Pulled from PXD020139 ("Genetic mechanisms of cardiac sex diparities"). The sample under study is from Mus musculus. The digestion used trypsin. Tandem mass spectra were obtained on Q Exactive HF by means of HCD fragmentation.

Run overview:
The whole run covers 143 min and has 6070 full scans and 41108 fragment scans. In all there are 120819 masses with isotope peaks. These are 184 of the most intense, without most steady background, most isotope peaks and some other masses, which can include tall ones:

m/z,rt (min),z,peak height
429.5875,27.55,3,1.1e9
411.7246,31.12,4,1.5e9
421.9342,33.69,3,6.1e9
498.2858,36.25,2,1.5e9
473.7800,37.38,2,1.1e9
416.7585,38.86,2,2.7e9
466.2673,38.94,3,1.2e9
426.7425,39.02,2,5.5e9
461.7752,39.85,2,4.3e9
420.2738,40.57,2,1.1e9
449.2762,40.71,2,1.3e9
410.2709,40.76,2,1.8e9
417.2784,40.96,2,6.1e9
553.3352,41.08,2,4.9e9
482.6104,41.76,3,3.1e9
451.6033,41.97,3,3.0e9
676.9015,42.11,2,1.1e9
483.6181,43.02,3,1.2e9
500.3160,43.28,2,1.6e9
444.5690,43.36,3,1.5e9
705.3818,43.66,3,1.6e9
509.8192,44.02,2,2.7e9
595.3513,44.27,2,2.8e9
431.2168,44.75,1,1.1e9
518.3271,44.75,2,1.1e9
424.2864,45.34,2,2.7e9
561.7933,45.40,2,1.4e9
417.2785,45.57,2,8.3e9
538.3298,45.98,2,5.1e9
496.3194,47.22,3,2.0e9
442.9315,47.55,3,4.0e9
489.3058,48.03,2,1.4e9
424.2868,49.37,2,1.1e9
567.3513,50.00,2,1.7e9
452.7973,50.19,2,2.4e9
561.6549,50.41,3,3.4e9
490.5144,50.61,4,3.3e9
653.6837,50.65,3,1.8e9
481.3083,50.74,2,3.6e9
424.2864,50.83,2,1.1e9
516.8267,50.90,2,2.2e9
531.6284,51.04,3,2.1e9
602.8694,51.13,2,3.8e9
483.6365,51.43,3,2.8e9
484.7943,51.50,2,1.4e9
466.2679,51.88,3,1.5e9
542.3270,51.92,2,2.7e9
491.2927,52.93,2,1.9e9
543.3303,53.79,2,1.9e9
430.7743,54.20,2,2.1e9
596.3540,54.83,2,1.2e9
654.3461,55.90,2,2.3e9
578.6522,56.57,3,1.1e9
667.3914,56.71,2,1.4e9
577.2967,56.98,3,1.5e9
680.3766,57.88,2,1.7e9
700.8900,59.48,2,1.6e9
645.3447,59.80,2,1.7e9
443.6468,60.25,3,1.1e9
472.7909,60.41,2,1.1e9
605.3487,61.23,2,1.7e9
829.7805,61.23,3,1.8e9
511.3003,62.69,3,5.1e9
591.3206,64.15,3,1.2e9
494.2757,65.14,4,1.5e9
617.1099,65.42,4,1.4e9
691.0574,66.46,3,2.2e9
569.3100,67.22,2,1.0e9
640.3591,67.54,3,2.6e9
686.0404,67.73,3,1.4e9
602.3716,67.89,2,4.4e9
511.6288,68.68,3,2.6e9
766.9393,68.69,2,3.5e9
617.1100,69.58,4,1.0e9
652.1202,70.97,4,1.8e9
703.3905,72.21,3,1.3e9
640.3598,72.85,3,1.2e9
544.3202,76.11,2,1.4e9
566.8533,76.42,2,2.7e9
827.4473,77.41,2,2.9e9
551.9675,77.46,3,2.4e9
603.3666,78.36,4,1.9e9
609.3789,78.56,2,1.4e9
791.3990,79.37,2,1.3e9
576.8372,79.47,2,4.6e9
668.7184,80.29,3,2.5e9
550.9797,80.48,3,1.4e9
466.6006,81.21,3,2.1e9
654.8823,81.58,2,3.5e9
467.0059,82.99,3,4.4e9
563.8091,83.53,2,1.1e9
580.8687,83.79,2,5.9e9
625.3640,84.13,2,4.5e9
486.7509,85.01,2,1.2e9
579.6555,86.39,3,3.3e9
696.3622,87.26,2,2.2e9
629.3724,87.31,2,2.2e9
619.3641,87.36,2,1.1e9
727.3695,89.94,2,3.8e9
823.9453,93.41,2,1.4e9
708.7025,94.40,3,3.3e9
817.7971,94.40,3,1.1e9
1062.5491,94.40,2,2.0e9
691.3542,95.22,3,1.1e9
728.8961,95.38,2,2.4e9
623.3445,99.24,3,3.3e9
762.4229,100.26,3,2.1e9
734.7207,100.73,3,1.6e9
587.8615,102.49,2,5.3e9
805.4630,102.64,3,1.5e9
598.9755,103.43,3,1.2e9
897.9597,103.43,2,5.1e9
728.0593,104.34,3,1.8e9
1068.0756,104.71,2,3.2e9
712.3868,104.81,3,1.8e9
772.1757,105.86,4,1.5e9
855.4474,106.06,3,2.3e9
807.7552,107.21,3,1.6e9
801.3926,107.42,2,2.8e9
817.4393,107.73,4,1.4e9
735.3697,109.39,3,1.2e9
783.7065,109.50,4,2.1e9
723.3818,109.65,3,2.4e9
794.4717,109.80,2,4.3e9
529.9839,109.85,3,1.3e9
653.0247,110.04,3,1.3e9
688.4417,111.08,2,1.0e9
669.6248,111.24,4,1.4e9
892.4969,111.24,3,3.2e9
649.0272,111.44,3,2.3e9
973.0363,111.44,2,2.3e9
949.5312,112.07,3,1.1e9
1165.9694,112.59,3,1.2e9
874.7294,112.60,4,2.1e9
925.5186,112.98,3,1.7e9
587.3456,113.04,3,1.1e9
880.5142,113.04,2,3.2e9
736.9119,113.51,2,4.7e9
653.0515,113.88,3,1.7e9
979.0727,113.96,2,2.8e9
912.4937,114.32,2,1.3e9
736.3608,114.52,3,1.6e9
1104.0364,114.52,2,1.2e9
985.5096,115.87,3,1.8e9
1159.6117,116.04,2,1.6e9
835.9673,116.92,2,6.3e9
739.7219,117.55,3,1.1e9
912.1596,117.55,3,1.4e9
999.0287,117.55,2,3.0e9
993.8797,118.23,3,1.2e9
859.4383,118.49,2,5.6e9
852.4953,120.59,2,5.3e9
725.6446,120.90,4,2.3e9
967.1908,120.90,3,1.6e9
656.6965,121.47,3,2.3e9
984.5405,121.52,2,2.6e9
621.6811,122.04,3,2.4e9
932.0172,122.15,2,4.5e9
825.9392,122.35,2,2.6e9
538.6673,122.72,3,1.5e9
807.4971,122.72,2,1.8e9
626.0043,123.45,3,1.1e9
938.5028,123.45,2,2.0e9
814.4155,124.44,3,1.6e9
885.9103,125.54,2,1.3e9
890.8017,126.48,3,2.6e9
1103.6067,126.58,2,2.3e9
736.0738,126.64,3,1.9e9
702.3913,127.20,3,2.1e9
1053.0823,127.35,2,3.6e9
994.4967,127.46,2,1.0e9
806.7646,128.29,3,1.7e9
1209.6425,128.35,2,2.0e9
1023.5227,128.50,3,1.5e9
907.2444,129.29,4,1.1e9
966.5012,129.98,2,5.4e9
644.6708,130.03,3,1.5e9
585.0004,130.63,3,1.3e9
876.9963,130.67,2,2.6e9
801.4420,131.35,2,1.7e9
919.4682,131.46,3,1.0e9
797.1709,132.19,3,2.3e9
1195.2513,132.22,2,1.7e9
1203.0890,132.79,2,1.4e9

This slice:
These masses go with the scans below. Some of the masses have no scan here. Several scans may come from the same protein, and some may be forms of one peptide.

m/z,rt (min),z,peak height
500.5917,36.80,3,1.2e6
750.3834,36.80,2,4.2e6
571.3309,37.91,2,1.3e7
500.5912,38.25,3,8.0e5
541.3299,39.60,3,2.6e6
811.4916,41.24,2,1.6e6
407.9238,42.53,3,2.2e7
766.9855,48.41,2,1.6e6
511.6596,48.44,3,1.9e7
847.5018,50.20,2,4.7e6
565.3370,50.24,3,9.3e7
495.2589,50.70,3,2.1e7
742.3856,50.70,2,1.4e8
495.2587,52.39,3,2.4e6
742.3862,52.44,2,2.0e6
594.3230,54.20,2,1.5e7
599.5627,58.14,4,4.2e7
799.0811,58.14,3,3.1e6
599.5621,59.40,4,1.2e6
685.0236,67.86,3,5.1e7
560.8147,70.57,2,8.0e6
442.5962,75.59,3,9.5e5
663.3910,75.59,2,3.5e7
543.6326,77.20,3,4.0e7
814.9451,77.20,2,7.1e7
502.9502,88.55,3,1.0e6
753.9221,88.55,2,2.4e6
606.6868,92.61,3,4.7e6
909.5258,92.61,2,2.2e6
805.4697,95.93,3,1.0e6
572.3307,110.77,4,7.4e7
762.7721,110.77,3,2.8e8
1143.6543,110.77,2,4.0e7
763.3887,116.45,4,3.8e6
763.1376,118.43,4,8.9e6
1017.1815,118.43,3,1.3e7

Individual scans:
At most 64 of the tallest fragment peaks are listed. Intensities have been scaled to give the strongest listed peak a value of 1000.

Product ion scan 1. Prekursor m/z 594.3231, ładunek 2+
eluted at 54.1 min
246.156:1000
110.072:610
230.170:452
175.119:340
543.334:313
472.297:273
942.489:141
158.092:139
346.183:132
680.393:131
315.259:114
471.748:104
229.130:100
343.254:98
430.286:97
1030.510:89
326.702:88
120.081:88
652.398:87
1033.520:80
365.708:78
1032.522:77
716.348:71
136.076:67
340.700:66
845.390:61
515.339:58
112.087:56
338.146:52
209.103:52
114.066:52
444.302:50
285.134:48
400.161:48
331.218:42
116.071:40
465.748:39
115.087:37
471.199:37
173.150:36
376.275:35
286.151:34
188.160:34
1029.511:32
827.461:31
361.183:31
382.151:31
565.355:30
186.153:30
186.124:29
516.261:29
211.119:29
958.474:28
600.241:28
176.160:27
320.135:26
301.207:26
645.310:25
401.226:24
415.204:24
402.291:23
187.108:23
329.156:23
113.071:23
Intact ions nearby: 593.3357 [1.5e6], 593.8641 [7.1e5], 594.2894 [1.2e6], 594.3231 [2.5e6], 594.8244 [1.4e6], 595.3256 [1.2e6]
Potential peptides: {"(tmt)-IEAHFDAR": "very strong, 99%"}
Protein: Titin (Ttn, A2ASS6)
Interpreted peaks: 246.156 (y2), 110.072 (H immonium), 230.170 (intact tag), 175.119 (y1), 543.334 (b3), 472.297 (b2), 942.489 (b6), 158.092 (y1-17), 680.393 (b4), 315.259 (a1), 471.748 (b6^2+), 229.130 (y2-17), 343.254 (b1), 120.081 (F immonium), 652.398 (a4), 716.348 (y6), 340.700 (b4^2+), 845.390 (y7), 515.339 (a3), 112.087 (R-17 immonium), 338.146 (int(EAH)), 209.103 (int(AH)), 444.302 (a2), 285.134 (int(HF)), 400.161 (int(HFD)), 471.199 (int(AHFD)), 827.461 (b5), 361.183 (y3), 320.135 (int(EAH-18)), 645.310 (y5)

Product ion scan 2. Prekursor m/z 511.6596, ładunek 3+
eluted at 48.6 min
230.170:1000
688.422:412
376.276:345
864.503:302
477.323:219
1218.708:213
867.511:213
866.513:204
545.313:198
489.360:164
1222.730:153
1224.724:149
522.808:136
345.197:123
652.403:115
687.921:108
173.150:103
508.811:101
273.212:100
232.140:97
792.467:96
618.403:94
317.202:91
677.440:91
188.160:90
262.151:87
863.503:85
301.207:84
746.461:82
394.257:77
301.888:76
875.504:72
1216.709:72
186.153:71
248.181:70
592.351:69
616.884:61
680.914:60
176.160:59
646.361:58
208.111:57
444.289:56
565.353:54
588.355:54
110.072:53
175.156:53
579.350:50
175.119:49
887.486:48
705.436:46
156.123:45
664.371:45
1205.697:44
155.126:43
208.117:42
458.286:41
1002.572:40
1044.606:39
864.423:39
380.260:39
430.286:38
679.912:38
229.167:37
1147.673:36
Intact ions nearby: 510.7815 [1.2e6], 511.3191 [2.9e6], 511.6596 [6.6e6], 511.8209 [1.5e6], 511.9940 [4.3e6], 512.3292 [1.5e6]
Potential peptides: {"(tmt)-AK(tmt)EQELK(tmt)": "very strong, 99%"}
Protein: Titin (Ttn, A2ASS6)
Interpreted peaks: 230.170 (intact tag), 376.276 (y1), 489.360 (y2), 522.808 (b5^2+), 273.212 (a1), 618.403 (y3), 301.207 (b1), 746.461 (y4), 394.257 (b3^2+), 875.504 (y5), 616.884 (y6^2+), 579.350 (b6^2+), 458.286 (b4^2+), 1044.606 (b5)

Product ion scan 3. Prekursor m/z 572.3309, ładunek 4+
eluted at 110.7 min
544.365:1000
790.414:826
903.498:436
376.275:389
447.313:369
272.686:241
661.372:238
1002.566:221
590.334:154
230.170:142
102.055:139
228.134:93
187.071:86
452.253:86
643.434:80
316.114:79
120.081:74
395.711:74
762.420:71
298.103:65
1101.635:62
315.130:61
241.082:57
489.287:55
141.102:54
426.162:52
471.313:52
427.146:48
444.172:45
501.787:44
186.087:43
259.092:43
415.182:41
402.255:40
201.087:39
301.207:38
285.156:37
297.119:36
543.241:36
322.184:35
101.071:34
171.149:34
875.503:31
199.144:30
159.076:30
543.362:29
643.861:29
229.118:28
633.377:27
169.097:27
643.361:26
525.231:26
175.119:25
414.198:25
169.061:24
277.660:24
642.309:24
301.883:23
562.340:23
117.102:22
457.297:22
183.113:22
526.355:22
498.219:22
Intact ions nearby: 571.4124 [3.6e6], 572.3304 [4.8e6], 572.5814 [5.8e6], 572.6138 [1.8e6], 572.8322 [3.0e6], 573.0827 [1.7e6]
Potential peptides: {"(tmt)-ATSTAELVVQGEEVVPAK(tmt)": "very strong, 99%"}
Protein: Titin (Ttn, A2ASS6)
Interpreted peaks: 544.365 (y3), 790.414 (b6), 903.498 (b7), 376.275 (y1), 447.313 (y2), 272.686 (y3^2+), 661.372 (b5), 1002.566 (b8), 590.334 (b4), 230.170 (intact tag), 102.055 (E immonium), 228.134 (int(VQ)), 187.071 (int(GE)), 643.434 (y4), 316.114 (int(GEE)), 762.420 (a6), 298.103 (int(GEE-18)), 1101.635 (b9), 315.130 (int(QGE)), 241.082 (int(EE-18)), 489.287 (b3), 141.102 (int(PA-28)), 444.172 (int(QGEE)), 186.087 (int(QG)), 259.092 (int(EE)), 415.182 (int(GEEV)), 402.255 (b2), 201.087 (int(AE)), 301.207 (b1), 285.156 (int(VQG)), 297.119 (int(QGE-18)), 101.071 (Q immonium), 171.149 (int(VV-28)), 875.503 (a7), 199.144 (int(VV)), 159.076 (int(GE-28)), 229.118 (int(EV)), 633.377 (a5), 169.097 (int(PA)), 643.361 (b5-18), 414.198 (int(VQGE)), 169.061 (int(GE-18)), 562.340 (a4), 526.355 (y3-18)

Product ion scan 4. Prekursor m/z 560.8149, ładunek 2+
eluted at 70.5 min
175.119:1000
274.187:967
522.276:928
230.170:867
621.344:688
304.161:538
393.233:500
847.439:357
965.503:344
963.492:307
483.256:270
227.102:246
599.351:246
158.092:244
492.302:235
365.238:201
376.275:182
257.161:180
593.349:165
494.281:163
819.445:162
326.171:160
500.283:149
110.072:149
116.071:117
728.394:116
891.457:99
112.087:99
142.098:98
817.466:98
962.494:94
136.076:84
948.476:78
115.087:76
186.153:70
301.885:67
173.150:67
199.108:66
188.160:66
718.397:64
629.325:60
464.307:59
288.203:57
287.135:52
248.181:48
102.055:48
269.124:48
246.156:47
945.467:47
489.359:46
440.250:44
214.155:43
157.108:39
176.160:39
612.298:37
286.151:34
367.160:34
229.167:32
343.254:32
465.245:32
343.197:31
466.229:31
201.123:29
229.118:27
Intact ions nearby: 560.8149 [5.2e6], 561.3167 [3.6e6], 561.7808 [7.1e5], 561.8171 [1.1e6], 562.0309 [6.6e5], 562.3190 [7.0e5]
Potential peptides: {"(tmt)-YEVPEVR": "very strong, 99%"}
Protein: a variant or close relative of Titin (Ttn, A2ASS6)
Interpreted peaks: 175.119 (y1), 274.187 (y2), 522.276 (b2), 230.170 (intact tag), 621.344 (b3), 393.233 (b1), 847.439 (b5), 483.256 (y4-17), 227.102 (int(PE)), 599.351 (y5), 158.092 (y1-17), 365.238 (a1), 257.161 (y2-17), 593.349 (a3), 494.281 (a2), 819.445 (a5), 326.171 (int(EVP)), 500.283 (y4), 728.394 (y6), 112.087 (R-17 immonium), 136.076 (Y immonium), 199.108 (int(PE-28)), 718.397 (b4), 102.055 (E immonium), 157.108 (y1-18), 201.123 (int(EV-28)), 229.118 (int(EV))

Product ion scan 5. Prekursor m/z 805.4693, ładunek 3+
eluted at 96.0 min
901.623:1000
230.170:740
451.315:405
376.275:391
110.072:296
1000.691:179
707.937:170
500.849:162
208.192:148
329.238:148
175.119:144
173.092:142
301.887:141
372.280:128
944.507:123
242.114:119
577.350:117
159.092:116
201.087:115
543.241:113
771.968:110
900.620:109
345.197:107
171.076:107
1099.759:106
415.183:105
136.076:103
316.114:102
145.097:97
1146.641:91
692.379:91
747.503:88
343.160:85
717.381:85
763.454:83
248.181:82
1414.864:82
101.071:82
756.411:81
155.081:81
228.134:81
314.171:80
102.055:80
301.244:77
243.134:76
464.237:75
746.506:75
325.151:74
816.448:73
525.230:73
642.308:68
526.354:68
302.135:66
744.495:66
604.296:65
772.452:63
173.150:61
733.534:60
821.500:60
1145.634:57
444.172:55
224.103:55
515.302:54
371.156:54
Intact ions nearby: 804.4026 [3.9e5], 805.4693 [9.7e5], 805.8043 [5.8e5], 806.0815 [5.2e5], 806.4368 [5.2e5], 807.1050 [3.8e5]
Potential peptides: {"ATSTAELVVQGEEVVPAK(tmt)K(tmt)": "very strong, 99%"}
Protein: Titin (Ttn, A2ASS6)
Interpreted peaks: 901.623 (y4), 230.170 (intact tag), 451.315 (y4^2+), 376.275 (y1), 1000.691 (y5), 707.937 (y9^2+), 500.849 (y5^2+), 173.092 (b2), 242.114 (b3-18), 201.087 (int(AE)), 543.241 (b6-18), 771.968 (y10^2+), 1099.759 (y6), 415.183 (int(GEEV)), 316.114 (int(GEE)), 145.097 (a2), 343.160 (b4-18), 763.454 (y10-17^2+), 1414.864 (y9), 101.071 (Q immonium), 155.081 (b2-18), 228.134 (int(VQ)), 314.171 (int(AEL)), 102.055 (E immonium), 243.134 (int(EL)), 526.354 (int(PAK(tmt))), 302.135 (int(TAE)), 733.534 (y2), 821.500 (y11^2+), 444.172 (int(QGEE))

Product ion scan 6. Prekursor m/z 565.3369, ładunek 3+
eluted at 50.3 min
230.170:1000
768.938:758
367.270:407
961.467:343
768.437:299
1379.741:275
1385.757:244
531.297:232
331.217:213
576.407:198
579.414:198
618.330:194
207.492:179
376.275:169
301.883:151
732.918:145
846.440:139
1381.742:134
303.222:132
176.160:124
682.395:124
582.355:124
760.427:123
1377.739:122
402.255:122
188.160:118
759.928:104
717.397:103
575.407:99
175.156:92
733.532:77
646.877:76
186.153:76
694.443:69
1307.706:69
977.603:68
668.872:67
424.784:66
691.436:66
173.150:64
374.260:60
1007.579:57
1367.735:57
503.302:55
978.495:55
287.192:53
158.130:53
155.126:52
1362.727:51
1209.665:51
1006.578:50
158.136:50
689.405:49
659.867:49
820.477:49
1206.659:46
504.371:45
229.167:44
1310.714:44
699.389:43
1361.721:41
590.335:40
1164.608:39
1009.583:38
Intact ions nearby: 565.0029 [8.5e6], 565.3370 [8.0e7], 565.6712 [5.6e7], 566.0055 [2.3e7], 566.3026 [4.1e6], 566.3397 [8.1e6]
Potential peptides: {"(tmt)-TAESVEDK(tmt)K(tmt)": "very strong, 99%"}
Protein: a variant or close relative of Titin (Ttn, A2ASS6)
Interpreted peaks: 230.170 (intact tag), 367.270 (y2^2+), 961.467 (b7), 531.297 (b3), 331.217 (b1), 618.330 (b4), 376.275 (y1), 846.440 (b6), 303.222 (a1), 682.395 (y8^2+), 582.355 (y6^2+), 402.255 (b2), 717.397 (b5), 733.532 (y2), 646.877 (y7^2+), 977.603 (y4), 424.784 (y3^2+), 374.260 (a2), 503.302 (a3), 689.405 (a5), 659.867 (b8^2+), 699.389 (b5-18), 590.335 (a4)

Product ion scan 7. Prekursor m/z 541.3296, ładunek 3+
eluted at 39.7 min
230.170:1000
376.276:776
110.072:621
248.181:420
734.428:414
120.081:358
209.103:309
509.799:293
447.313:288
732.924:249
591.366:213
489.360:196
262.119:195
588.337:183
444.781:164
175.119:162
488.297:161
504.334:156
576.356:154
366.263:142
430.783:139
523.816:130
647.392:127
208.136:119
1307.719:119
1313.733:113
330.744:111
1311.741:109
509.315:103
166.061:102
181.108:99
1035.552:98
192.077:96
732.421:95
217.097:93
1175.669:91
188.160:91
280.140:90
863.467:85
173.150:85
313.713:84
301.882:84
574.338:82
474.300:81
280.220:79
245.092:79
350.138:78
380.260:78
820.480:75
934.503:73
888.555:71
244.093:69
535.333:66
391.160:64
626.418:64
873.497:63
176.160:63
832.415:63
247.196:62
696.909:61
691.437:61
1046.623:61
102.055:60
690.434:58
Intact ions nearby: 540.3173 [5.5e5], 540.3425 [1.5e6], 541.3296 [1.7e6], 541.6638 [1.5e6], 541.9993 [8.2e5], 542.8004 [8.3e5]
Potential peptides: {"(tmt)-K(tmt)TAESAEAK(tmt)": "very strong, 99%"}
Protein: a variant or close relative of Titin (Ttn, A2ASS6)
Interpreted peaks: 230.170 (intact tag), 376.276 (y1), 734.428 (y5), 447.313 (y2), 588.337 (b7^2+), 444.781 (b4^2+), 488.297 (b5^2+), 576.356 (y3), 523.816 (b6^2+), 647.392 (y4), 1035.552 (y8), 1175.669 (b7), 863.467 (y6), 380.260 (b3^2+), 934.503 (y7), 888.555 (b4), 1046.623 (b6), 102.055 (E immonium)

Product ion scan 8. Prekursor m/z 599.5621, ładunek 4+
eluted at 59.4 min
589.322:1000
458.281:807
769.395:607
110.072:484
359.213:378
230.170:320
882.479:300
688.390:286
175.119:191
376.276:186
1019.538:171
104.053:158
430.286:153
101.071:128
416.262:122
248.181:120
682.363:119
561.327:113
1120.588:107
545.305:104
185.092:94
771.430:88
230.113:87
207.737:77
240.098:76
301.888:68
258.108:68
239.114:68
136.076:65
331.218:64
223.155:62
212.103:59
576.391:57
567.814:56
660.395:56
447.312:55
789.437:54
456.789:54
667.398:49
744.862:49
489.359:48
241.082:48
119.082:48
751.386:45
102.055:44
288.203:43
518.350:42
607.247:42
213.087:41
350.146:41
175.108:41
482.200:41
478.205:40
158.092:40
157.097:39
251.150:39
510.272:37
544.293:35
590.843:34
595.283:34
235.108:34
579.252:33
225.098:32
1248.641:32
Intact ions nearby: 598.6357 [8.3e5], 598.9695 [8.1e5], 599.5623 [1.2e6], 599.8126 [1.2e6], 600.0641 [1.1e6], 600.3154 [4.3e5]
Potential peptides: {"(tmt)-EVMVTTQEQTHISHEQIR": "very strong, 99%"}
Protein: Titin (Ttn, A2ASS6)
Interpreted peaks: 589.322 (b3), 458.281 (b2), 769.395 (y6), 110.072 (H immonium), 359.213 (b1), 230.170 (intact tag), 882.479 (y7), 688.390 (b4), 175.119 (y1), 1019.538 (y8), 104.053 (M immonium), 430.286 (a2), 101.071 (Q immonium), 416.262 (y3), 682.363 (y5), 561.327 (a3), 1120.588 (y9), 545.305 (y4), 771.430 (b5-18), 230.113 (int(TQ)), 240.098 (int(QE-18)), 258.108 (int(QE)), 239.114 (int(TH)), 331.218 (a1), 223.155 (int(HI-28)), 212.103 (int(TQ-18)), 660.395 (a4), 789.437 (b5), 744.862 (y12-17^2+), 751.386 (y6-18), 102.055 (E immonium), 288.203 (y2), 482.200 (int(SHEQ)), 158.092 (y1-17), 251.150 (int(HI)), 510.272 (y8^2+), 225.098 (int(SH)), 1248.641 (y10)

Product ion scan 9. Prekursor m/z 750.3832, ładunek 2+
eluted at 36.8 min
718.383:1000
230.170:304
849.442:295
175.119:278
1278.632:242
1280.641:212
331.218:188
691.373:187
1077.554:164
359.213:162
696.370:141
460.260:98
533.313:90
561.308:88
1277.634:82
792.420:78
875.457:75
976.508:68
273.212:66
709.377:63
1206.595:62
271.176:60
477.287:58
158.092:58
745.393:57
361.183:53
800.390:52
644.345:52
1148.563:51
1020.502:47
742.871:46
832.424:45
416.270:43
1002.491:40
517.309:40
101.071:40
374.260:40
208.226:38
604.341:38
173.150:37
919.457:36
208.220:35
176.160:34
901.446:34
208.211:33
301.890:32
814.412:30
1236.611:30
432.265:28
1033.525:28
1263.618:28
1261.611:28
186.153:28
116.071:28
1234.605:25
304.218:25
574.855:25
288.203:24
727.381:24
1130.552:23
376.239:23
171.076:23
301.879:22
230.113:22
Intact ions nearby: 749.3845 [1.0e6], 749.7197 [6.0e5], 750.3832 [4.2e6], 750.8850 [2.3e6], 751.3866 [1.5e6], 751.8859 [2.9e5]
Potential peptides: {"(tmt)-ETTM(ox)TSSTQIR": "very strong, 99%"}
Protein: Titin (Ttn, A2ASS6)
Interpreted peaks: 718.383 (parent-64^2+), 230.170 (intact tag), 175.119 (y1), 331.218 (a1), 691.373 (y6), 1077.554 (y10-64), 359.213 (b1), 460.260 (b2), 533.313 (a3), 561.308 (b3), 792.420 (y7), 875.457 (y8-64), 976.508 (y9-64), 271.176 (y2-17), 158.092 (y1-17), 745.393 (b5-64), 644.345 (b4-64), 1148.563 (b9-64), 1020.502 (b8-64), 832.424 (b6-64), 517.309 (y4), 101.071 (Q immonium), 604.341 (y5), 919.457 (b7-64), 432.265 (a2), 288.203 (y2)

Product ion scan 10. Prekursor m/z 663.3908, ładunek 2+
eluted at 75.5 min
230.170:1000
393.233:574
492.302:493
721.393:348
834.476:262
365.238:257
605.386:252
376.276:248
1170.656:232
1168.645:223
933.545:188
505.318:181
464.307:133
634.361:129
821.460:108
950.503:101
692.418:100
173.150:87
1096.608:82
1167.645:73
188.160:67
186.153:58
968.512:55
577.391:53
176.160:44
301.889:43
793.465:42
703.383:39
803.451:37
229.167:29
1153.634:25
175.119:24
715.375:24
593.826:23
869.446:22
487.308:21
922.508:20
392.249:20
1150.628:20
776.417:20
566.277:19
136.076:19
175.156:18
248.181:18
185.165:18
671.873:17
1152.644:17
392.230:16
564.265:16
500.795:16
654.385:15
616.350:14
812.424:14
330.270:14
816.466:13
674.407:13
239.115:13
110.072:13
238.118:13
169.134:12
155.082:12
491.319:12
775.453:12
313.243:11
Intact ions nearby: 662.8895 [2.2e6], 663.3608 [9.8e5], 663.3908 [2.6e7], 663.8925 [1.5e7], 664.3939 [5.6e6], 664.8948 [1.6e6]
Potential peptides: {"(tmt)-YVISEEK(tmt)": "very strong, 99%"}
Protein: a variant or close relative of Titin (Ttn, A2ASS6)
Interpreted peaks: 230.170 (intact tag), 393.233 (b1), 492.302 (b2), 721.393 (y4), 834.476 (y5), 365.238 (a1), 605.386 (b3), 376.276 (y1), 933.545 (y6), 505.318 (y2), 464.307 (a2), 634.361 (y3), 821.460 (b5), 950.503 (b6), 692.418 (b4), 577.391 (a3), 793.465 (a5), 703.383 (y4-18), 803.451 (b5-18), 487.308 (y2-18), 922.508 (a6), 136.076 (Y immonium), 654.385 (parent-18^2+), 616.350 (y3-18), 816.466 (y5-18), 674.407 (b4-18)

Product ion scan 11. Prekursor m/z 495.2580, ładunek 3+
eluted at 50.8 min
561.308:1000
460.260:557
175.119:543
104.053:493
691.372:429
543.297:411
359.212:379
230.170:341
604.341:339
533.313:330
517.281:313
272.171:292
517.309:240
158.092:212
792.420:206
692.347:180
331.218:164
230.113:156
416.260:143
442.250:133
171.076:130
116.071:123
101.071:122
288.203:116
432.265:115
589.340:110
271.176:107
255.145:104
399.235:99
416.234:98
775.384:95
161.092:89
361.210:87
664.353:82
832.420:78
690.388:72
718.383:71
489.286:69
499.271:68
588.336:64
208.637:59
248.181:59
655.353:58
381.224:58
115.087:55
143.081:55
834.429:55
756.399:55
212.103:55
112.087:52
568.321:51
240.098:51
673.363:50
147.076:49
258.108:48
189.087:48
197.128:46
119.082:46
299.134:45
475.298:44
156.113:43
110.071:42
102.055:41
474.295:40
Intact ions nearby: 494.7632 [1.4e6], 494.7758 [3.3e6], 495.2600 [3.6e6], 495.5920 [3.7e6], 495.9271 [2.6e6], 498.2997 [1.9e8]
Compared with scan 9, the neutral mass is about 16.00 Da lighter. Recurring here: scan 9's b2, b3, y1, y2, y4, y5, y6 and y7.
Potential peptides: {"(tmt)-ETTMTSSTQIR": "very strong, 99%"}
Protein: Titin (Ttn, A2ASS6)
Interpreted peaks: 561.308 (b3), 460.260 (b2), 175.119 (y1), 104.053 (M immonium), 691.372 (y6), 543.297 (b3-18), 359.212 (b1), 230.170 (intact tag), 604.341 (y5), 533.313 (a3), 517.309 (y4), 158.092 (y1-17), 792.420 (y7), 692.347 (b4), 331.218 (a1), 230.113 (int(TQ)), 416.260 (y3), 442.250 (b2-18), 171.076 (int(TS-18)), 101.071 (Q immonium), 288.203 (y2), 432.265 (a2), 271.176 (y2-17), 399.235 (y3-17), 775.384 (b5-18), 161.092 (int(TS-28)), 664.353 (a4), 208.637 (y3^2+), 212.103 (int(TQ-18)), 112.087 (R-17 immonium), 673.363 (y6-18), 189.087 (int(TS)), 102.055 (E immonium)

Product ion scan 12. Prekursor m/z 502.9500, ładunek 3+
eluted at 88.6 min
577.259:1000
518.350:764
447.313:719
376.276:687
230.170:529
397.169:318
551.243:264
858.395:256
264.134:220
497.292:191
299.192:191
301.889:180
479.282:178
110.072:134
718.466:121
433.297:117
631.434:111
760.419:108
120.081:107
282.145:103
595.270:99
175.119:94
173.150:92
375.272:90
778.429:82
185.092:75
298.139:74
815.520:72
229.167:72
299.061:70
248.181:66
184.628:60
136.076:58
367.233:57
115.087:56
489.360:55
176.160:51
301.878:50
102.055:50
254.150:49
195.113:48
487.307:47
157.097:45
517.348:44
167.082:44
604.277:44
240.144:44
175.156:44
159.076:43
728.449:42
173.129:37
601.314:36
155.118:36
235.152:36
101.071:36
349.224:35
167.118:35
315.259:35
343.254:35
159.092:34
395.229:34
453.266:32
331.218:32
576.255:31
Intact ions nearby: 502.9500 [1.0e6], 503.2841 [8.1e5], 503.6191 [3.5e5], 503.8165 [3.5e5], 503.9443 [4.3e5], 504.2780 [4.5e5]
Potential peptides: {"(tmt)-S(ph)PTPPSIAAK(tmt)": "very strong, 99%"}
Protein: Titin (Ttn, A2ASS6)
Interpreted peaks: 577.259 (b3-18), 518.350 (y3), 447.313 (y2), 376.276 (y1), 230.170 (intact tag), 397.169 (b1), 858.395 (b6-18), 264.134 (int(PPS-18)), 497.292 (b3-98), 718.466 (y5), 631.434 (y4), 282.145 (int(PPS)), 595.270 (b3), 778.429 (b6-98), 185.092 (int(PS)), 815.520 (y6), 195.113 (int(PP)), 157.097 (int(PS-28)), 167.082 (int(PS-18)), 167.118 (int(PP-28)), 395.229 (int(PPSI))

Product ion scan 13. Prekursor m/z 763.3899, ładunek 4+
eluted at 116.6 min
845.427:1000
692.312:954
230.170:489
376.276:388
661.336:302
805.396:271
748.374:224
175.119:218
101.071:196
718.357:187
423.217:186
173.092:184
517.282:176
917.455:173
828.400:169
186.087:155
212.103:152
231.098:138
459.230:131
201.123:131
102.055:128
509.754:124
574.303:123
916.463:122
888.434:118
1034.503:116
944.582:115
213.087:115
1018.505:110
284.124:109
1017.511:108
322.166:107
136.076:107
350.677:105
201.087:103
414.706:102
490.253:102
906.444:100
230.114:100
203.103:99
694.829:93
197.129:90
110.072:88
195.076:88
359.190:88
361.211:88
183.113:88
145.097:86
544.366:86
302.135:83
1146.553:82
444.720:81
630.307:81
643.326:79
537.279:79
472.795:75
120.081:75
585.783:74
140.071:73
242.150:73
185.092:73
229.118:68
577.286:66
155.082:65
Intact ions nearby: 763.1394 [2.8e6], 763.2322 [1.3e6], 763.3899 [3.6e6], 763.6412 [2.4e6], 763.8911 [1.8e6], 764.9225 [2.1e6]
Potential peptides: {"(tmt)-ATN(deam)GSGQATSTAELLVTAETAPPNFSQR with an M+1 precursor": "strong, 90%"}
Protein: Titin (Ttn, A2ASS6)
Interpreted peaks: 845.427 (y7), 230.170 (intact tag), 661.336 (b5), 748.374 (y6), 175.119 (y1), 101.071 (Q immonium), 718.357 (b6), 423.217 (y7^2+), 517.282 (b3), 917.455 (b8), 828.400 (b7-18), 102.055 (E immonium), 574.303 (b4), 916.463 (y8), 1018.505 (b9), 284.124 (int(TAE-18)), 1017.511 (y9), 414.706 (y7-17^2+), 302.135 (int(TAE)), 1146.553 (y10), 643.326 (b5-18), 537.279 (y4), 120.081 (F immonium)

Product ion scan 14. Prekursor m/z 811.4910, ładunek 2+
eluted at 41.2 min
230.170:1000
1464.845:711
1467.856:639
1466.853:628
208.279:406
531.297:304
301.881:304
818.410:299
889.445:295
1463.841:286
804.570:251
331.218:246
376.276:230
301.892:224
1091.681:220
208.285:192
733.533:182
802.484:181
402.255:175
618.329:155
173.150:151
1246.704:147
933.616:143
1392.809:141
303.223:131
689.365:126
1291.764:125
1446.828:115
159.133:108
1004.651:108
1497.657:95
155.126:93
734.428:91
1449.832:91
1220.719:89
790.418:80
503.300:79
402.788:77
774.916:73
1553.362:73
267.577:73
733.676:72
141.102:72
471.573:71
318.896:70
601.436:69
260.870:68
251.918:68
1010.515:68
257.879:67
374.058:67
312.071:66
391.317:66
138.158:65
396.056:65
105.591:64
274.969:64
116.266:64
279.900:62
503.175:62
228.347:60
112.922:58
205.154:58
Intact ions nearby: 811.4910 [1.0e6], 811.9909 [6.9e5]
Potential peptides: {"(tmt)-TAESAEAK(tmt)K(tmt)": "very strong, 99%"}
Protein: a variant or close relative of Titin (Ttn, A2ASS6)
Interpreted peaks: 230.170 (intact tag), 531.297 (b3), 818.410 (b6), 889.445 (b7), 804.570 (y3), 331.218 (b1), 376.276 (y1), 1091.681 (y6), 733.533 (y2), 802.484 (parent-18^2+), 402.255 (b2), 618.329 (b4), 1246.704 (b8), 933.616 (y4), 303.223 (a1), 689.365 (b5), 1291.764 (y8), 1004.651 (y5), 1220.719 (y7), 790.418 (a6), 503.300 (a3)

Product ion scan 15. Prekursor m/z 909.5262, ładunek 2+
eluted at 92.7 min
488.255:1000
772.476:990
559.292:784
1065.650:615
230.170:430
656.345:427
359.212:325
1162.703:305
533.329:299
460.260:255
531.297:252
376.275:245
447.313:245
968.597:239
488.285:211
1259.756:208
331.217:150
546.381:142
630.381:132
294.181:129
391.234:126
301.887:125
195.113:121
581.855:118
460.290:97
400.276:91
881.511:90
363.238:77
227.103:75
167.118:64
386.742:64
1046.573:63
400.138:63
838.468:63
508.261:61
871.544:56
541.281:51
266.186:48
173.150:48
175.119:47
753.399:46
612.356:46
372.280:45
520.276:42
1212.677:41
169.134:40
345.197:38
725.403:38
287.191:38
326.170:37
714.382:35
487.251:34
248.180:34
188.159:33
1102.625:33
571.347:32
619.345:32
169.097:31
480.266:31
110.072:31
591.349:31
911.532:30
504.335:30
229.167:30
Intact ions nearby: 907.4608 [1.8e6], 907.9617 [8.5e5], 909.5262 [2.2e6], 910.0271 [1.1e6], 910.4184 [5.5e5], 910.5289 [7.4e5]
Potential peptides: {"(tmt)-EEAPPPPVPEVAK(tmt)": "very strong, 99%"}
Protein: a variant or close relative of Titin (Ttn, A2ASS6)
Interpreted peaks: 488.255 (b2), 772.476 (y5), 559.292 (b3), 1065.650 (y8), 230.170 (intact tag), 656.345 (b4), 359.212 (b1), 1162.703 (y9), 533.329 (y8^2+), 460.260 (a2), 531.297 (a3), 376.275 (y1), 447.313 (y2), 968.597 (y7), 488.285 (int(PPPPV)), 1259.756 (y10), 331.217 (a1), 546.381 (y3), 630.381 (y10^2+), 294.181 (int(PPV)), 391.234 (int(PPPV)), 195.113 (int(PP)), 581.855 (y9^2+), 227.103 (int(PE)), 167.118 (int(PP-28)), 1046.573 (b8), 871.544 (y6), 541.281 (b3-18), 753.399 (b5), 520.276 (int(PPVPE)), 725.403 (a5), 326.170 (int(VPE)), 619.345 (int(PPVPEV)), 169.097 (int(AP))

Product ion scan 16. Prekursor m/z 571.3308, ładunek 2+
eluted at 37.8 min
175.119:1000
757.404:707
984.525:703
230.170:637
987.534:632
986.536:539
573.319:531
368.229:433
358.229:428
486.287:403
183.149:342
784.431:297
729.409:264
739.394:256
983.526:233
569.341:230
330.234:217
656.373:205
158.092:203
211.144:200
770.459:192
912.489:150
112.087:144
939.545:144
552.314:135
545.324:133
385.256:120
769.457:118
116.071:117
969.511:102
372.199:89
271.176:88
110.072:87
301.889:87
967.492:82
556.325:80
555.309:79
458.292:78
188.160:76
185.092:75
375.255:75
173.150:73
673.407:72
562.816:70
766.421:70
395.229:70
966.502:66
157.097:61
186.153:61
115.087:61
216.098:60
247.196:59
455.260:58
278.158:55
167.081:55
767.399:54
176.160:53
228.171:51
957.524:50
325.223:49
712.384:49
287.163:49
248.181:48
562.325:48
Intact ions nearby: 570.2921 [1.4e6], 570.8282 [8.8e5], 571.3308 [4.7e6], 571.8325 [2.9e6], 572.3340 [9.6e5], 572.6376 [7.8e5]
Potential peptides: {"(tmt)-QQSPSPIR": "very strong, 99%"}
Protein: Titin (Ttn, A2ASS6)
Interpreted peaks: 175.119 (y1), 757.404 (b5), 230.170 (intact tag), 573.319 (b3), 368.229 (y3-17), 358.229 (b1), 486.287 (b2), 183.149 (int(PI-28)), 784.431 (y7), 729.409 (a5), 739.394 (b5-18), 569.341 (y5), 330.234 (a1), 656.373 (y6), 158.092 (y1-17), 211.144 (int(PI)), 112.087 (R-17 immonium), 552.314 (y5-17), 545.324 (a3), 385.256 (y3), 271.176 (y2-17), 555.309 (b3-18), 458.292 (a2), 185.092 (int(SP)), 562.816 (parent-17^2+), 766.421 (y7-18), 395.229 (int(PSPI)), 157.097 (int(SP-28)), 216.098 (int(QS)), 455.260 (y4-17), 167.081 (int(SP-18)), 767.399 (y7-17), 562.325 (parent-18^2+)

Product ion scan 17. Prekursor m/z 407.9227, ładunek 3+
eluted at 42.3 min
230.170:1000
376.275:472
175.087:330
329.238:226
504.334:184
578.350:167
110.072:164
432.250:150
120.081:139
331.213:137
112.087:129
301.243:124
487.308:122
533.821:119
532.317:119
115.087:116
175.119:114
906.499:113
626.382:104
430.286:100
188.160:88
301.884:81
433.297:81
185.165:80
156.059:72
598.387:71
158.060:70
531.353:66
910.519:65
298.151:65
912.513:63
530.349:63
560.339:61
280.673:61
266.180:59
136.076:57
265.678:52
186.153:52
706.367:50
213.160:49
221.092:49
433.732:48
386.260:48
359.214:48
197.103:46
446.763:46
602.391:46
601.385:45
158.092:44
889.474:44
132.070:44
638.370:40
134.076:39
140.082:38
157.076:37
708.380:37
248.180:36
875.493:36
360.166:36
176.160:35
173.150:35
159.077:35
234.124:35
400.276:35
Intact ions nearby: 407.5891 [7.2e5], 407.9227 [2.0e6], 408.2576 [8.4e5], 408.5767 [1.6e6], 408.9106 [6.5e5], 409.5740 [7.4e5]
Potential peptides: {"(tmt)-VTLSSQK(tmt) with an M+1 precursor": "strong, 85%"}
Protein: a variant or close relative of Titin (Ttn, A2ASS6)
Interpreted peaks: 230.170 (intact tag), 376.275 (y1), 329.238 (b1), 504.334 (y2), 301.243 (a1), 487.308 (y2-17), 430.286 (b2), 446.763 (y6^2+)

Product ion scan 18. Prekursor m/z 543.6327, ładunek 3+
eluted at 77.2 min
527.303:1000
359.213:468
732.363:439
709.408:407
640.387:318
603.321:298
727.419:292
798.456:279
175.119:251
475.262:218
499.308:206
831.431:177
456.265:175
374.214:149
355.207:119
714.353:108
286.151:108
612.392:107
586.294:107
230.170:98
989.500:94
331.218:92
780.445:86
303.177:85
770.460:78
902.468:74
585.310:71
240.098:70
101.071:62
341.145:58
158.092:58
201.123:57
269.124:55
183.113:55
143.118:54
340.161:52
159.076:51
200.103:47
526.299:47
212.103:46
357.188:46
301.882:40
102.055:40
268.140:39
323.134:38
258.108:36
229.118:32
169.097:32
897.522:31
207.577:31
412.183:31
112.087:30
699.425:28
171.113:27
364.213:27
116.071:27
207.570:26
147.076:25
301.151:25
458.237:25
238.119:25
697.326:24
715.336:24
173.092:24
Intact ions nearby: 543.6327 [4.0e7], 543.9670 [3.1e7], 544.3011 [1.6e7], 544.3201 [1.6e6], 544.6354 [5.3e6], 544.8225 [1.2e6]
Potential peptides: {"(tmt)-EPAISAVEQTAQR": "very strong, 99%"}
Protein: Titin (Ttn, A2ASS6)
Interpreted peaks: 527.303 (b3), 359.213 (b1), 732.363 (y6), 709.408 (b5-18), 640.387 (b4), 603.321 (y5), 727.419 (b5), 798.456 (b6), 175.119 (y1), 475.262 (y4), 499.308 (a3), 831.431 (y7), 456.265 (b2), 374.214 (y3), 714.353 (y6-18), 286.151 (y2-17), 612.392 (a4), 586.294 (y5-17), 230.170 (intact tag), 989.500 (y9), 331.218 (a1), 780.445 (b6-18), 303.177 (y2), 770.460 (a6), 902.468 (y8), 585.310 (y5-18), 240.098 (int(EQ-18)), 101.071 (Q immonium), 158.092 (y1-17), 201.123 (int(IS)), 183.113 (int(IS-18)), 143.118 (int(AV-28)), 159.076 (int(SA)), 200.103 (int(AQ)), 357.188 (y3-17), 102.055 (E immonium), 258.108 (int(EQ)), 229.118 (int(VE)), 169.097 (int(PA)), 897.522 (b7), 112.087 (R-17 immonium), 699.425 (a5), 171.113 (int(AV)), 301.151 (int(QTA)), 458.237 (y4-17), 715.336 (y6-17), 173.092 (int(TA))

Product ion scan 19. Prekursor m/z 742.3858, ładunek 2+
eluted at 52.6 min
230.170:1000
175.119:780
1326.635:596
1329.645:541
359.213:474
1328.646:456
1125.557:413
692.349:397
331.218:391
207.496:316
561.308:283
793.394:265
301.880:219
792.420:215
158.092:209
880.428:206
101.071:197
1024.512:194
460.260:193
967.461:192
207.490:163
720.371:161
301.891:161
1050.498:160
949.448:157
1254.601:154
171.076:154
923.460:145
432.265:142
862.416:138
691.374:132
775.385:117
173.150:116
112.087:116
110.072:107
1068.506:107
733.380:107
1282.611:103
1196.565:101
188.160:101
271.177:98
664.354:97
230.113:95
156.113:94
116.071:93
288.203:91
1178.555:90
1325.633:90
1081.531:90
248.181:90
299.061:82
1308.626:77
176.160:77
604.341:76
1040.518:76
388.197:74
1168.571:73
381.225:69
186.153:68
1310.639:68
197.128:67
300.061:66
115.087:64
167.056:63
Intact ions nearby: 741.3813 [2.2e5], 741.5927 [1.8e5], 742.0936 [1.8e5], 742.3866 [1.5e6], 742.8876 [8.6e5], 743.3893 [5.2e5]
The same neutral mass as scan 11, in a different charge state, but 2 min later. The peaks in common include scan 11's b2, b3, b4, y1, y2, y5, y6 and y7.
Potential peptides: {"(tmt)-ETTMTSSTQIR": "very strong, 99%"}
Protein: Titin (Ttn, A2ASS6)
Interpreted peaks: 230.170 (intact tag), 175.119 (y1), 359.213 (b1), 1125.557 (y10), 692.349 (b4), 331.218 (a1), 561.308 (b3), 793.394 (b5), 792.420 (y7), 158.092 (y1-17), 880.428 (b6), 101.071 (Q immonium), 1024.512 (y9), 460.260 (b2), 967.461 (b7), 1050.498 (b8-18), 949.448 (b7-18), 923.460 (y8), 432.265 (a2), 862.416 (b6-18), 691.374 (y6), 775.385 (b5-18), 112.087 (R-17 immonium), 1068.506 (b8), 733.380 (parent-18^2+), 1196.565 (b9), 271.177 (y2-17), 664.354 (a4), 230.113 (int(TQ)), 288.203 (y2), 1178.555 (b9-18), 604.341 (y5), 1040.518 (a8), 388.197 (y7-17^2+), 1168.571 (a9)

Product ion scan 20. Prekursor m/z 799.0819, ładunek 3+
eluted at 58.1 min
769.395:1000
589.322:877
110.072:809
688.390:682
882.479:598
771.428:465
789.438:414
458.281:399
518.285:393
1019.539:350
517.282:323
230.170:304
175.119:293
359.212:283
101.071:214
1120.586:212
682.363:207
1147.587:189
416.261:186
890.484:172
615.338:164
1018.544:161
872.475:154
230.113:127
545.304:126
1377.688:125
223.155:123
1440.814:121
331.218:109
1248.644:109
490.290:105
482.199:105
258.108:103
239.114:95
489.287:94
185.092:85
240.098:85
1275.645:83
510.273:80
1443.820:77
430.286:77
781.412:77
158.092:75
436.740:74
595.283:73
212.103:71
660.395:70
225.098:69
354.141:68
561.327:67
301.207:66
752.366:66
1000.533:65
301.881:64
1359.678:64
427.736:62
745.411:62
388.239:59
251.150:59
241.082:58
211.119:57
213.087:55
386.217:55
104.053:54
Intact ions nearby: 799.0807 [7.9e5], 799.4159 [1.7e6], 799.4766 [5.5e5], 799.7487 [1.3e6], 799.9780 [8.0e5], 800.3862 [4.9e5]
Same neutral mass as scan 8, at another charge. The peaks in common include that scan's y4, y5, y6, y7, y8, y8^2+, y9 and y10.
Potential peptides: {"(tmt)-EVMVTTQEQTHISHEQIR": "very strong, 99%"}
Protein: Titin (Ttn, A2ASS6)
Interpreted peaks: 769.395 (y6), 589.322 (b3), 110.072 (H immonium), 688.390 (b4), 882.479 (y7), 771.428 (b5-18), 789.438 (b5), 458.281 (b2), 1019.539 (y8), 230.170 (intact tag), 175.119 (y1), 359.212 (b1), 101.071 (Q immonium), 1120.586 (y9), 682.363 (y5), 1147.587 (b8), 416.261 (y3), 890.484 (b6), 1018.544 (b7), 872.475 (b6-18), 230.113 (int(TQ)), 545.304 (y4), 1377.688 (y11), 223.155 (int(HI-28)), 331.218 (a1), 1248.644 (y10), 482.199 (int(SHEQ)), 258.108 (int(QE)), 239.114 (int(TH)), 240.098 (int(QE-18)), 1275.645 (b9), 510.273 (y8^2+), 430.286 (a2), 158.092 (y1-17), 212.103 (int(TQ-18)), 660.395 (a4), 225.098 (int(SH)), 354.141 (int(SHE)), 561.327 (a3), 752.366 (y6-17), 1000.533 (b7-18), 1359.678 (b10-17), 251.150 (int(HI)), 211.119 (int(TH-28)), 104.053 (M immonium)

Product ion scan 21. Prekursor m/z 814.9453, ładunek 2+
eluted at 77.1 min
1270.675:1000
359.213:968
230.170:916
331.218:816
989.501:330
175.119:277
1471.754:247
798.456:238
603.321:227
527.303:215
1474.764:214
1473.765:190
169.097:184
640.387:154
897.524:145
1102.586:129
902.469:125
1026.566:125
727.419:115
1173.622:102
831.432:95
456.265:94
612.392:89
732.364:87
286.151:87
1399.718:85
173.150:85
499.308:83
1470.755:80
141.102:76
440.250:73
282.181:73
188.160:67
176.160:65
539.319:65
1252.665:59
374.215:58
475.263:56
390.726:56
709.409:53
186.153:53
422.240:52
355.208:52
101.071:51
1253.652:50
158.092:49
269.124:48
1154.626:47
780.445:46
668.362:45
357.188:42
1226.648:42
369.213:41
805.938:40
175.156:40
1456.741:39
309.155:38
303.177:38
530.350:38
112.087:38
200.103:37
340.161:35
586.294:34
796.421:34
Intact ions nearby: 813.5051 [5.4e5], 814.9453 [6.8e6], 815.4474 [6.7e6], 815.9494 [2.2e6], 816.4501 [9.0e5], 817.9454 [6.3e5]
Same neutral mass as scan 18, in a different charge state and at about the same time. Shared peaks include that scan's y2, y3, y4, y5, y6, y7, y8 and y9.
Potential peptides: {"(tmt)-EPAISAVEQTAQR": "very strong, 99%"}
Protein: Titin (Ttn, A2ASS6)
Interpreted peaks: 1270.675 (y12), 359.213 (b1), 230.170 (intact tag), 331.218 (a1), 989.501 (y9), 175.119 (y1), 798.456 (b6), 603.321 (y5), 527.303 (b3), 169.097 (int(PA)), 640.387 (b4), 897.524 (b7), 1102.586 (y10), 902.469 (y8), 1026.566 (b8), 727.419 (b5), 1173.622 (y11), 831.432 (y7), 456.265 (b2), 612.392 (a4), 732.364 (y6), 286.151 (y2-17), 499.308 (a3), 141.102 (int(PA-28)), 440.250 (int(PAISA)), 282.181 (int(PAI)), 539.319 (int(PAISAV)), 1252.665 (y12-18), 374.215 (y3), 475.263 (y4), 709.409 (b5-18), 101.071 (Q immonium), 1253.652 (y12-17), 158.092 (y1-17), 1154.626 (b9), 780.445 (b6-18), 357.188 (y3-17), 369.213 (int(PAIS)), 805.938 (parent-18^2+), 303.177 (y2), 112.087 (R-17 immonium), 200.103 (int(AQ)), 586.294 (y5-17)

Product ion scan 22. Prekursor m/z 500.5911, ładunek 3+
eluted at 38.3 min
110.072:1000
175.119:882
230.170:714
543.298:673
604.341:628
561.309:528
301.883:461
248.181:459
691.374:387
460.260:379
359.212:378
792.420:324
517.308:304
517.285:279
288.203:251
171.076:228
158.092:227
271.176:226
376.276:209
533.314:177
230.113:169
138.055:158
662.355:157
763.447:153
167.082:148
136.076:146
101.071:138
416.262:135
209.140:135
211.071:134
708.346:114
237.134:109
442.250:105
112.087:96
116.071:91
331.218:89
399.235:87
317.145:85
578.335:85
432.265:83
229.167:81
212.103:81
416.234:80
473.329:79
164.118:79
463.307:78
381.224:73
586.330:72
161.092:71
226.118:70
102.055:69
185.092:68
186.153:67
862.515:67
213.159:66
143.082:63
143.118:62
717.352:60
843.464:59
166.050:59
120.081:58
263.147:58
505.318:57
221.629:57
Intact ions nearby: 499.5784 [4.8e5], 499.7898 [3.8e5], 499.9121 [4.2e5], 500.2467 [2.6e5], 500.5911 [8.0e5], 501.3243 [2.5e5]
The same neutral mass as scan 9, in a different charge state. The peaks in common include that scan's b2, b3, y1, y2, y4, y5, y6 and y7.
Potential peptides: {"(tmt)-ETTM(ox)TSSTQIR": "very strong, 99%"}
Protein: Titin (Ttn, A2ASS6)
Interpreted peaks: 175.119 (y1), 230.170 (intact tag), 543.298 (b3-18), 604.341 (y5), 561.309 (b3), 691.374 (y6), 460.260 (b2), 359.212 (b1), 792.420 (y7), 517.308 (y4), 288.203 (y2), 158.092 (y1-17), 271.176 (y2-17), 533.314 (a3), 230.113 (int(TQ)), 101.071 (Q immonium), 416.262 (y3), 708.346 (b4), 442.250 (b2-18), 112.087 (R-17 immonium), 331.218 (a1), 399.235 (y3-17), 317.145 (int(STQ)), 432.265 (a2), 212.103 (int(TQ-18)), 586.330 (y5-18), 102.055 (E immonium)

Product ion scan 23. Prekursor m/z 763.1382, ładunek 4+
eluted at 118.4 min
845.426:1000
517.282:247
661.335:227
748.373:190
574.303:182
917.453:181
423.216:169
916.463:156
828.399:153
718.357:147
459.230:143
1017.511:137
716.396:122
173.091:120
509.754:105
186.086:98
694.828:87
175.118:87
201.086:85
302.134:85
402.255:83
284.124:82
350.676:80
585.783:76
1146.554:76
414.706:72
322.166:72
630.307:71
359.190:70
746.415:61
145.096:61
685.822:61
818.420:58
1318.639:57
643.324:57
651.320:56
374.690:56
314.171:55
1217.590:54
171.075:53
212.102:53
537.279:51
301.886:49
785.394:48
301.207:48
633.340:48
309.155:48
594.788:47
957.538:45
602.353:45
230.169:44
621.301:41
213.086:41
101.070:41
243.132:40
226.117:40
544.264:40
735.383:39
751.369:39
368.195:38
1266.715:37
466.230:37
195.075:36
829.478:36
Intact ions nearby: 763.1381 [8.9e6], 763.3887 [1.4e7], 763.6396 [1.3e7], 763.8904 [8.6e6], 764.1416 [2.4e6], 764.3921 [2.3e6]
Potential peptides: {"(tmt)-ATN(deam)GSGQATSTAELLVTAETAPPNFSQR": "very strong, 98%"}
Protein: Titin (Ttn, A2ASS6)
Interpreted peaks: 845.426 (y7), 517.282 (b3), 661.335 (b5), 748.373 (y6), 574.303 (b4), 917.453 (b8), 423.216 (y7^2+), 916.463 (y8), 828.399 (b7-18), 718.357 (b6), 1017.511 (y9), 173.091 (int(AT)), 186.086 (int(GQ)), 175.118 (y1), 201.086 (int(AE)), 302.134 (int(TAE)), 402.255 (b2), 284.124 (int(TAE-18)), 1146.554 (y10), 414.706 (y7-17^2+), 145.096 (int(AT-28)), 1318.639 (y12), 643.324 (b5-18), 651.320 (y5), 374.690 (y6^2+), 314.171 (int(AEL)), 1217.590 (y11), 212.102 (int(PN)), 537.279 (y4), 301.207 (b1), 633.340 (a5), 309.155 (int(PPN)), 230.169 (intact tag), 101.070 (Q immonium), 243.132 (int(EL))

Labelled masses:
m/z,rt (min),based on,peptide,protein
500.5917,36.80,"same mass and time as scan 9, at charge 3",(tmt)-ETTM(ox)TSSTQIR,Ttn
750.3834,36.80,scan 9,(tmt)-ETTM(ox)TSSTQIR,Ttn
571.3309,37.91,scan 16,(tmt)-QQSPSPIR,Ttn
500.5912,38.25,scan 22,(tmt)-ETTM(ox)TSSTQIR,Ttn
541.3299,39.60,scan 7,(tmt)-K(tmt)TAESAEAK(tmt),a variant or close relative of Ttn
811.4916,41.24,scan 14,(tmt)-TAESAEAK(tmt)K(tmt),a variant or close relative of Ttn
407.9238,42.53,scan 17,(tmt)-VTLSSQK(tmt) with an M+1 precursor,a variant or close relative of Ttn
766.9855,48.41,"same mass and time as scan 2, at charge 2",(tmt)-AK(tmt)EQELK(tmt),Ttn
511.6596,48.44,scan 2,(tmt)-AK(tmt)EQELK(tmt),Ttn
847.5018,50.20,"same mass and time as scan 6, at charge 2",(tmt)-TAESVEDK(tmt)K(tmt),a variant or close relative of Ttn
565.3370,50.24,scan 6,(tmt)-TAESVEDK(tmt)K(tmt),a variant or close relative of Ttn
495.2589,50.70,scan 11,(tmt)-ETTMTSSTQIR,Ttn
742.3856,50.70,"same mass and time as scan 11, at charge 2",(tmt)-ETTMTSSTQIR,Ttn
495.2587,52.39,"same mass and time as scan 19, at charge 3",(tmt)-ETTMTSSTQIR,Ttn
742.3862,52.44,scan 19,(tmt)-ETTMTSSTQIR,Ttn
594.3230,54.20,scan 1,(tmt)-IEAHFDAR,Ttn
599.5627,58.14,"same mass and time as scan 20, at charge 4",(tmt)-EVMVTTQEQTHISHEQIR,Ttn
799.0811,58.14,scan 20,(tmt)-EVMVTTQEQTHISHEQIR,Ttn
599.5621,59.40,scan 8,(tmt)-EVMVTTQEQTHISHEQIR,Ttn
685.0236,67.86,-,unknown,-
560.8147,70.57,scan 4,(tmt)-YEVPEVR,a variant or close relative of Ttn
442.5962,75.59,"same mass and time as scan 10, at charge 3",(tmt)-YVISEEK(tmt),a variant or close relative of Ttn
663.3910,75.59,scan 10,(tmt)-YVISEEK(tmt),a variant or close relative of Ttn
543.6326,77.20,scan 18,(tmt)-EPAISAVEQTAQR,Ttn
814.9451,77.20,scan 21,(tmt)-EPAISAVEQTAQR,Ttn
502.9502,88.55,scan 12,(tmt)-S(ph)PTPPSIAAK(tmt),Ttn
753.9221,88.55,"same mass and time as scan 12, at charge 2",(tmt)-S(ph)PTPPSIAAK(tmt),Ttn
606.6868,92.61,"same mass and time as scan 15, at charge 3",(tmt)-EEAPPPPVPEVAK(tmt),a variant or close relative of Ttn
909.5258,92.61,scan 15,(tmt)-EEAPPPPVPEVAK(tmt),a variant or close relative of Ttn
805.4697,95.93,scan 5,ATSTAELVVQGEEVVPAK(tmt)K(tmt),Ttn
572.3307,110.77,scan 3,(tmt)-ATSTAELVVQGEEVVPAK(tmt),Ttn
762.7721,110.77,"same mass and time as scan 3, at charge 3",(tmt)-ATSTAELVVQGEEVVPAK(tmt),Ttn
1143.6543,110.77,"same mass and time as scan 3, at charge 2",(tmt)-ATSTAELVVQGEEVVPAK(tmt),Ttn
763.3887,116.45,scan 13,(tmt)-ATN(deam)GSGQATSTAELLVTAETAPPNFSQR with an M+1 precursor,Ttn
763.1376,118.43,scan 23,(tmt)-ATN(deam)GSGQATSTAELLVTAETAPPNFSQR,Ttn
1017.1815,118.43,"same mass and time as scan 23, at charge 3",(tmt)-ATN(deam)GSGQATSTAELLVTAETAPPNFSQR,Ttn

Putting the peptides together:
- Scans 1, 2, 3, 4, 5, 6, 7, 8, 9, 10, 11, 12, 13, 14, 15, 16, 17, 18, 19, 20, 21, 22 and 23: 17 peptides of Titin (Ttn, A2ASS6) or of its close relatives.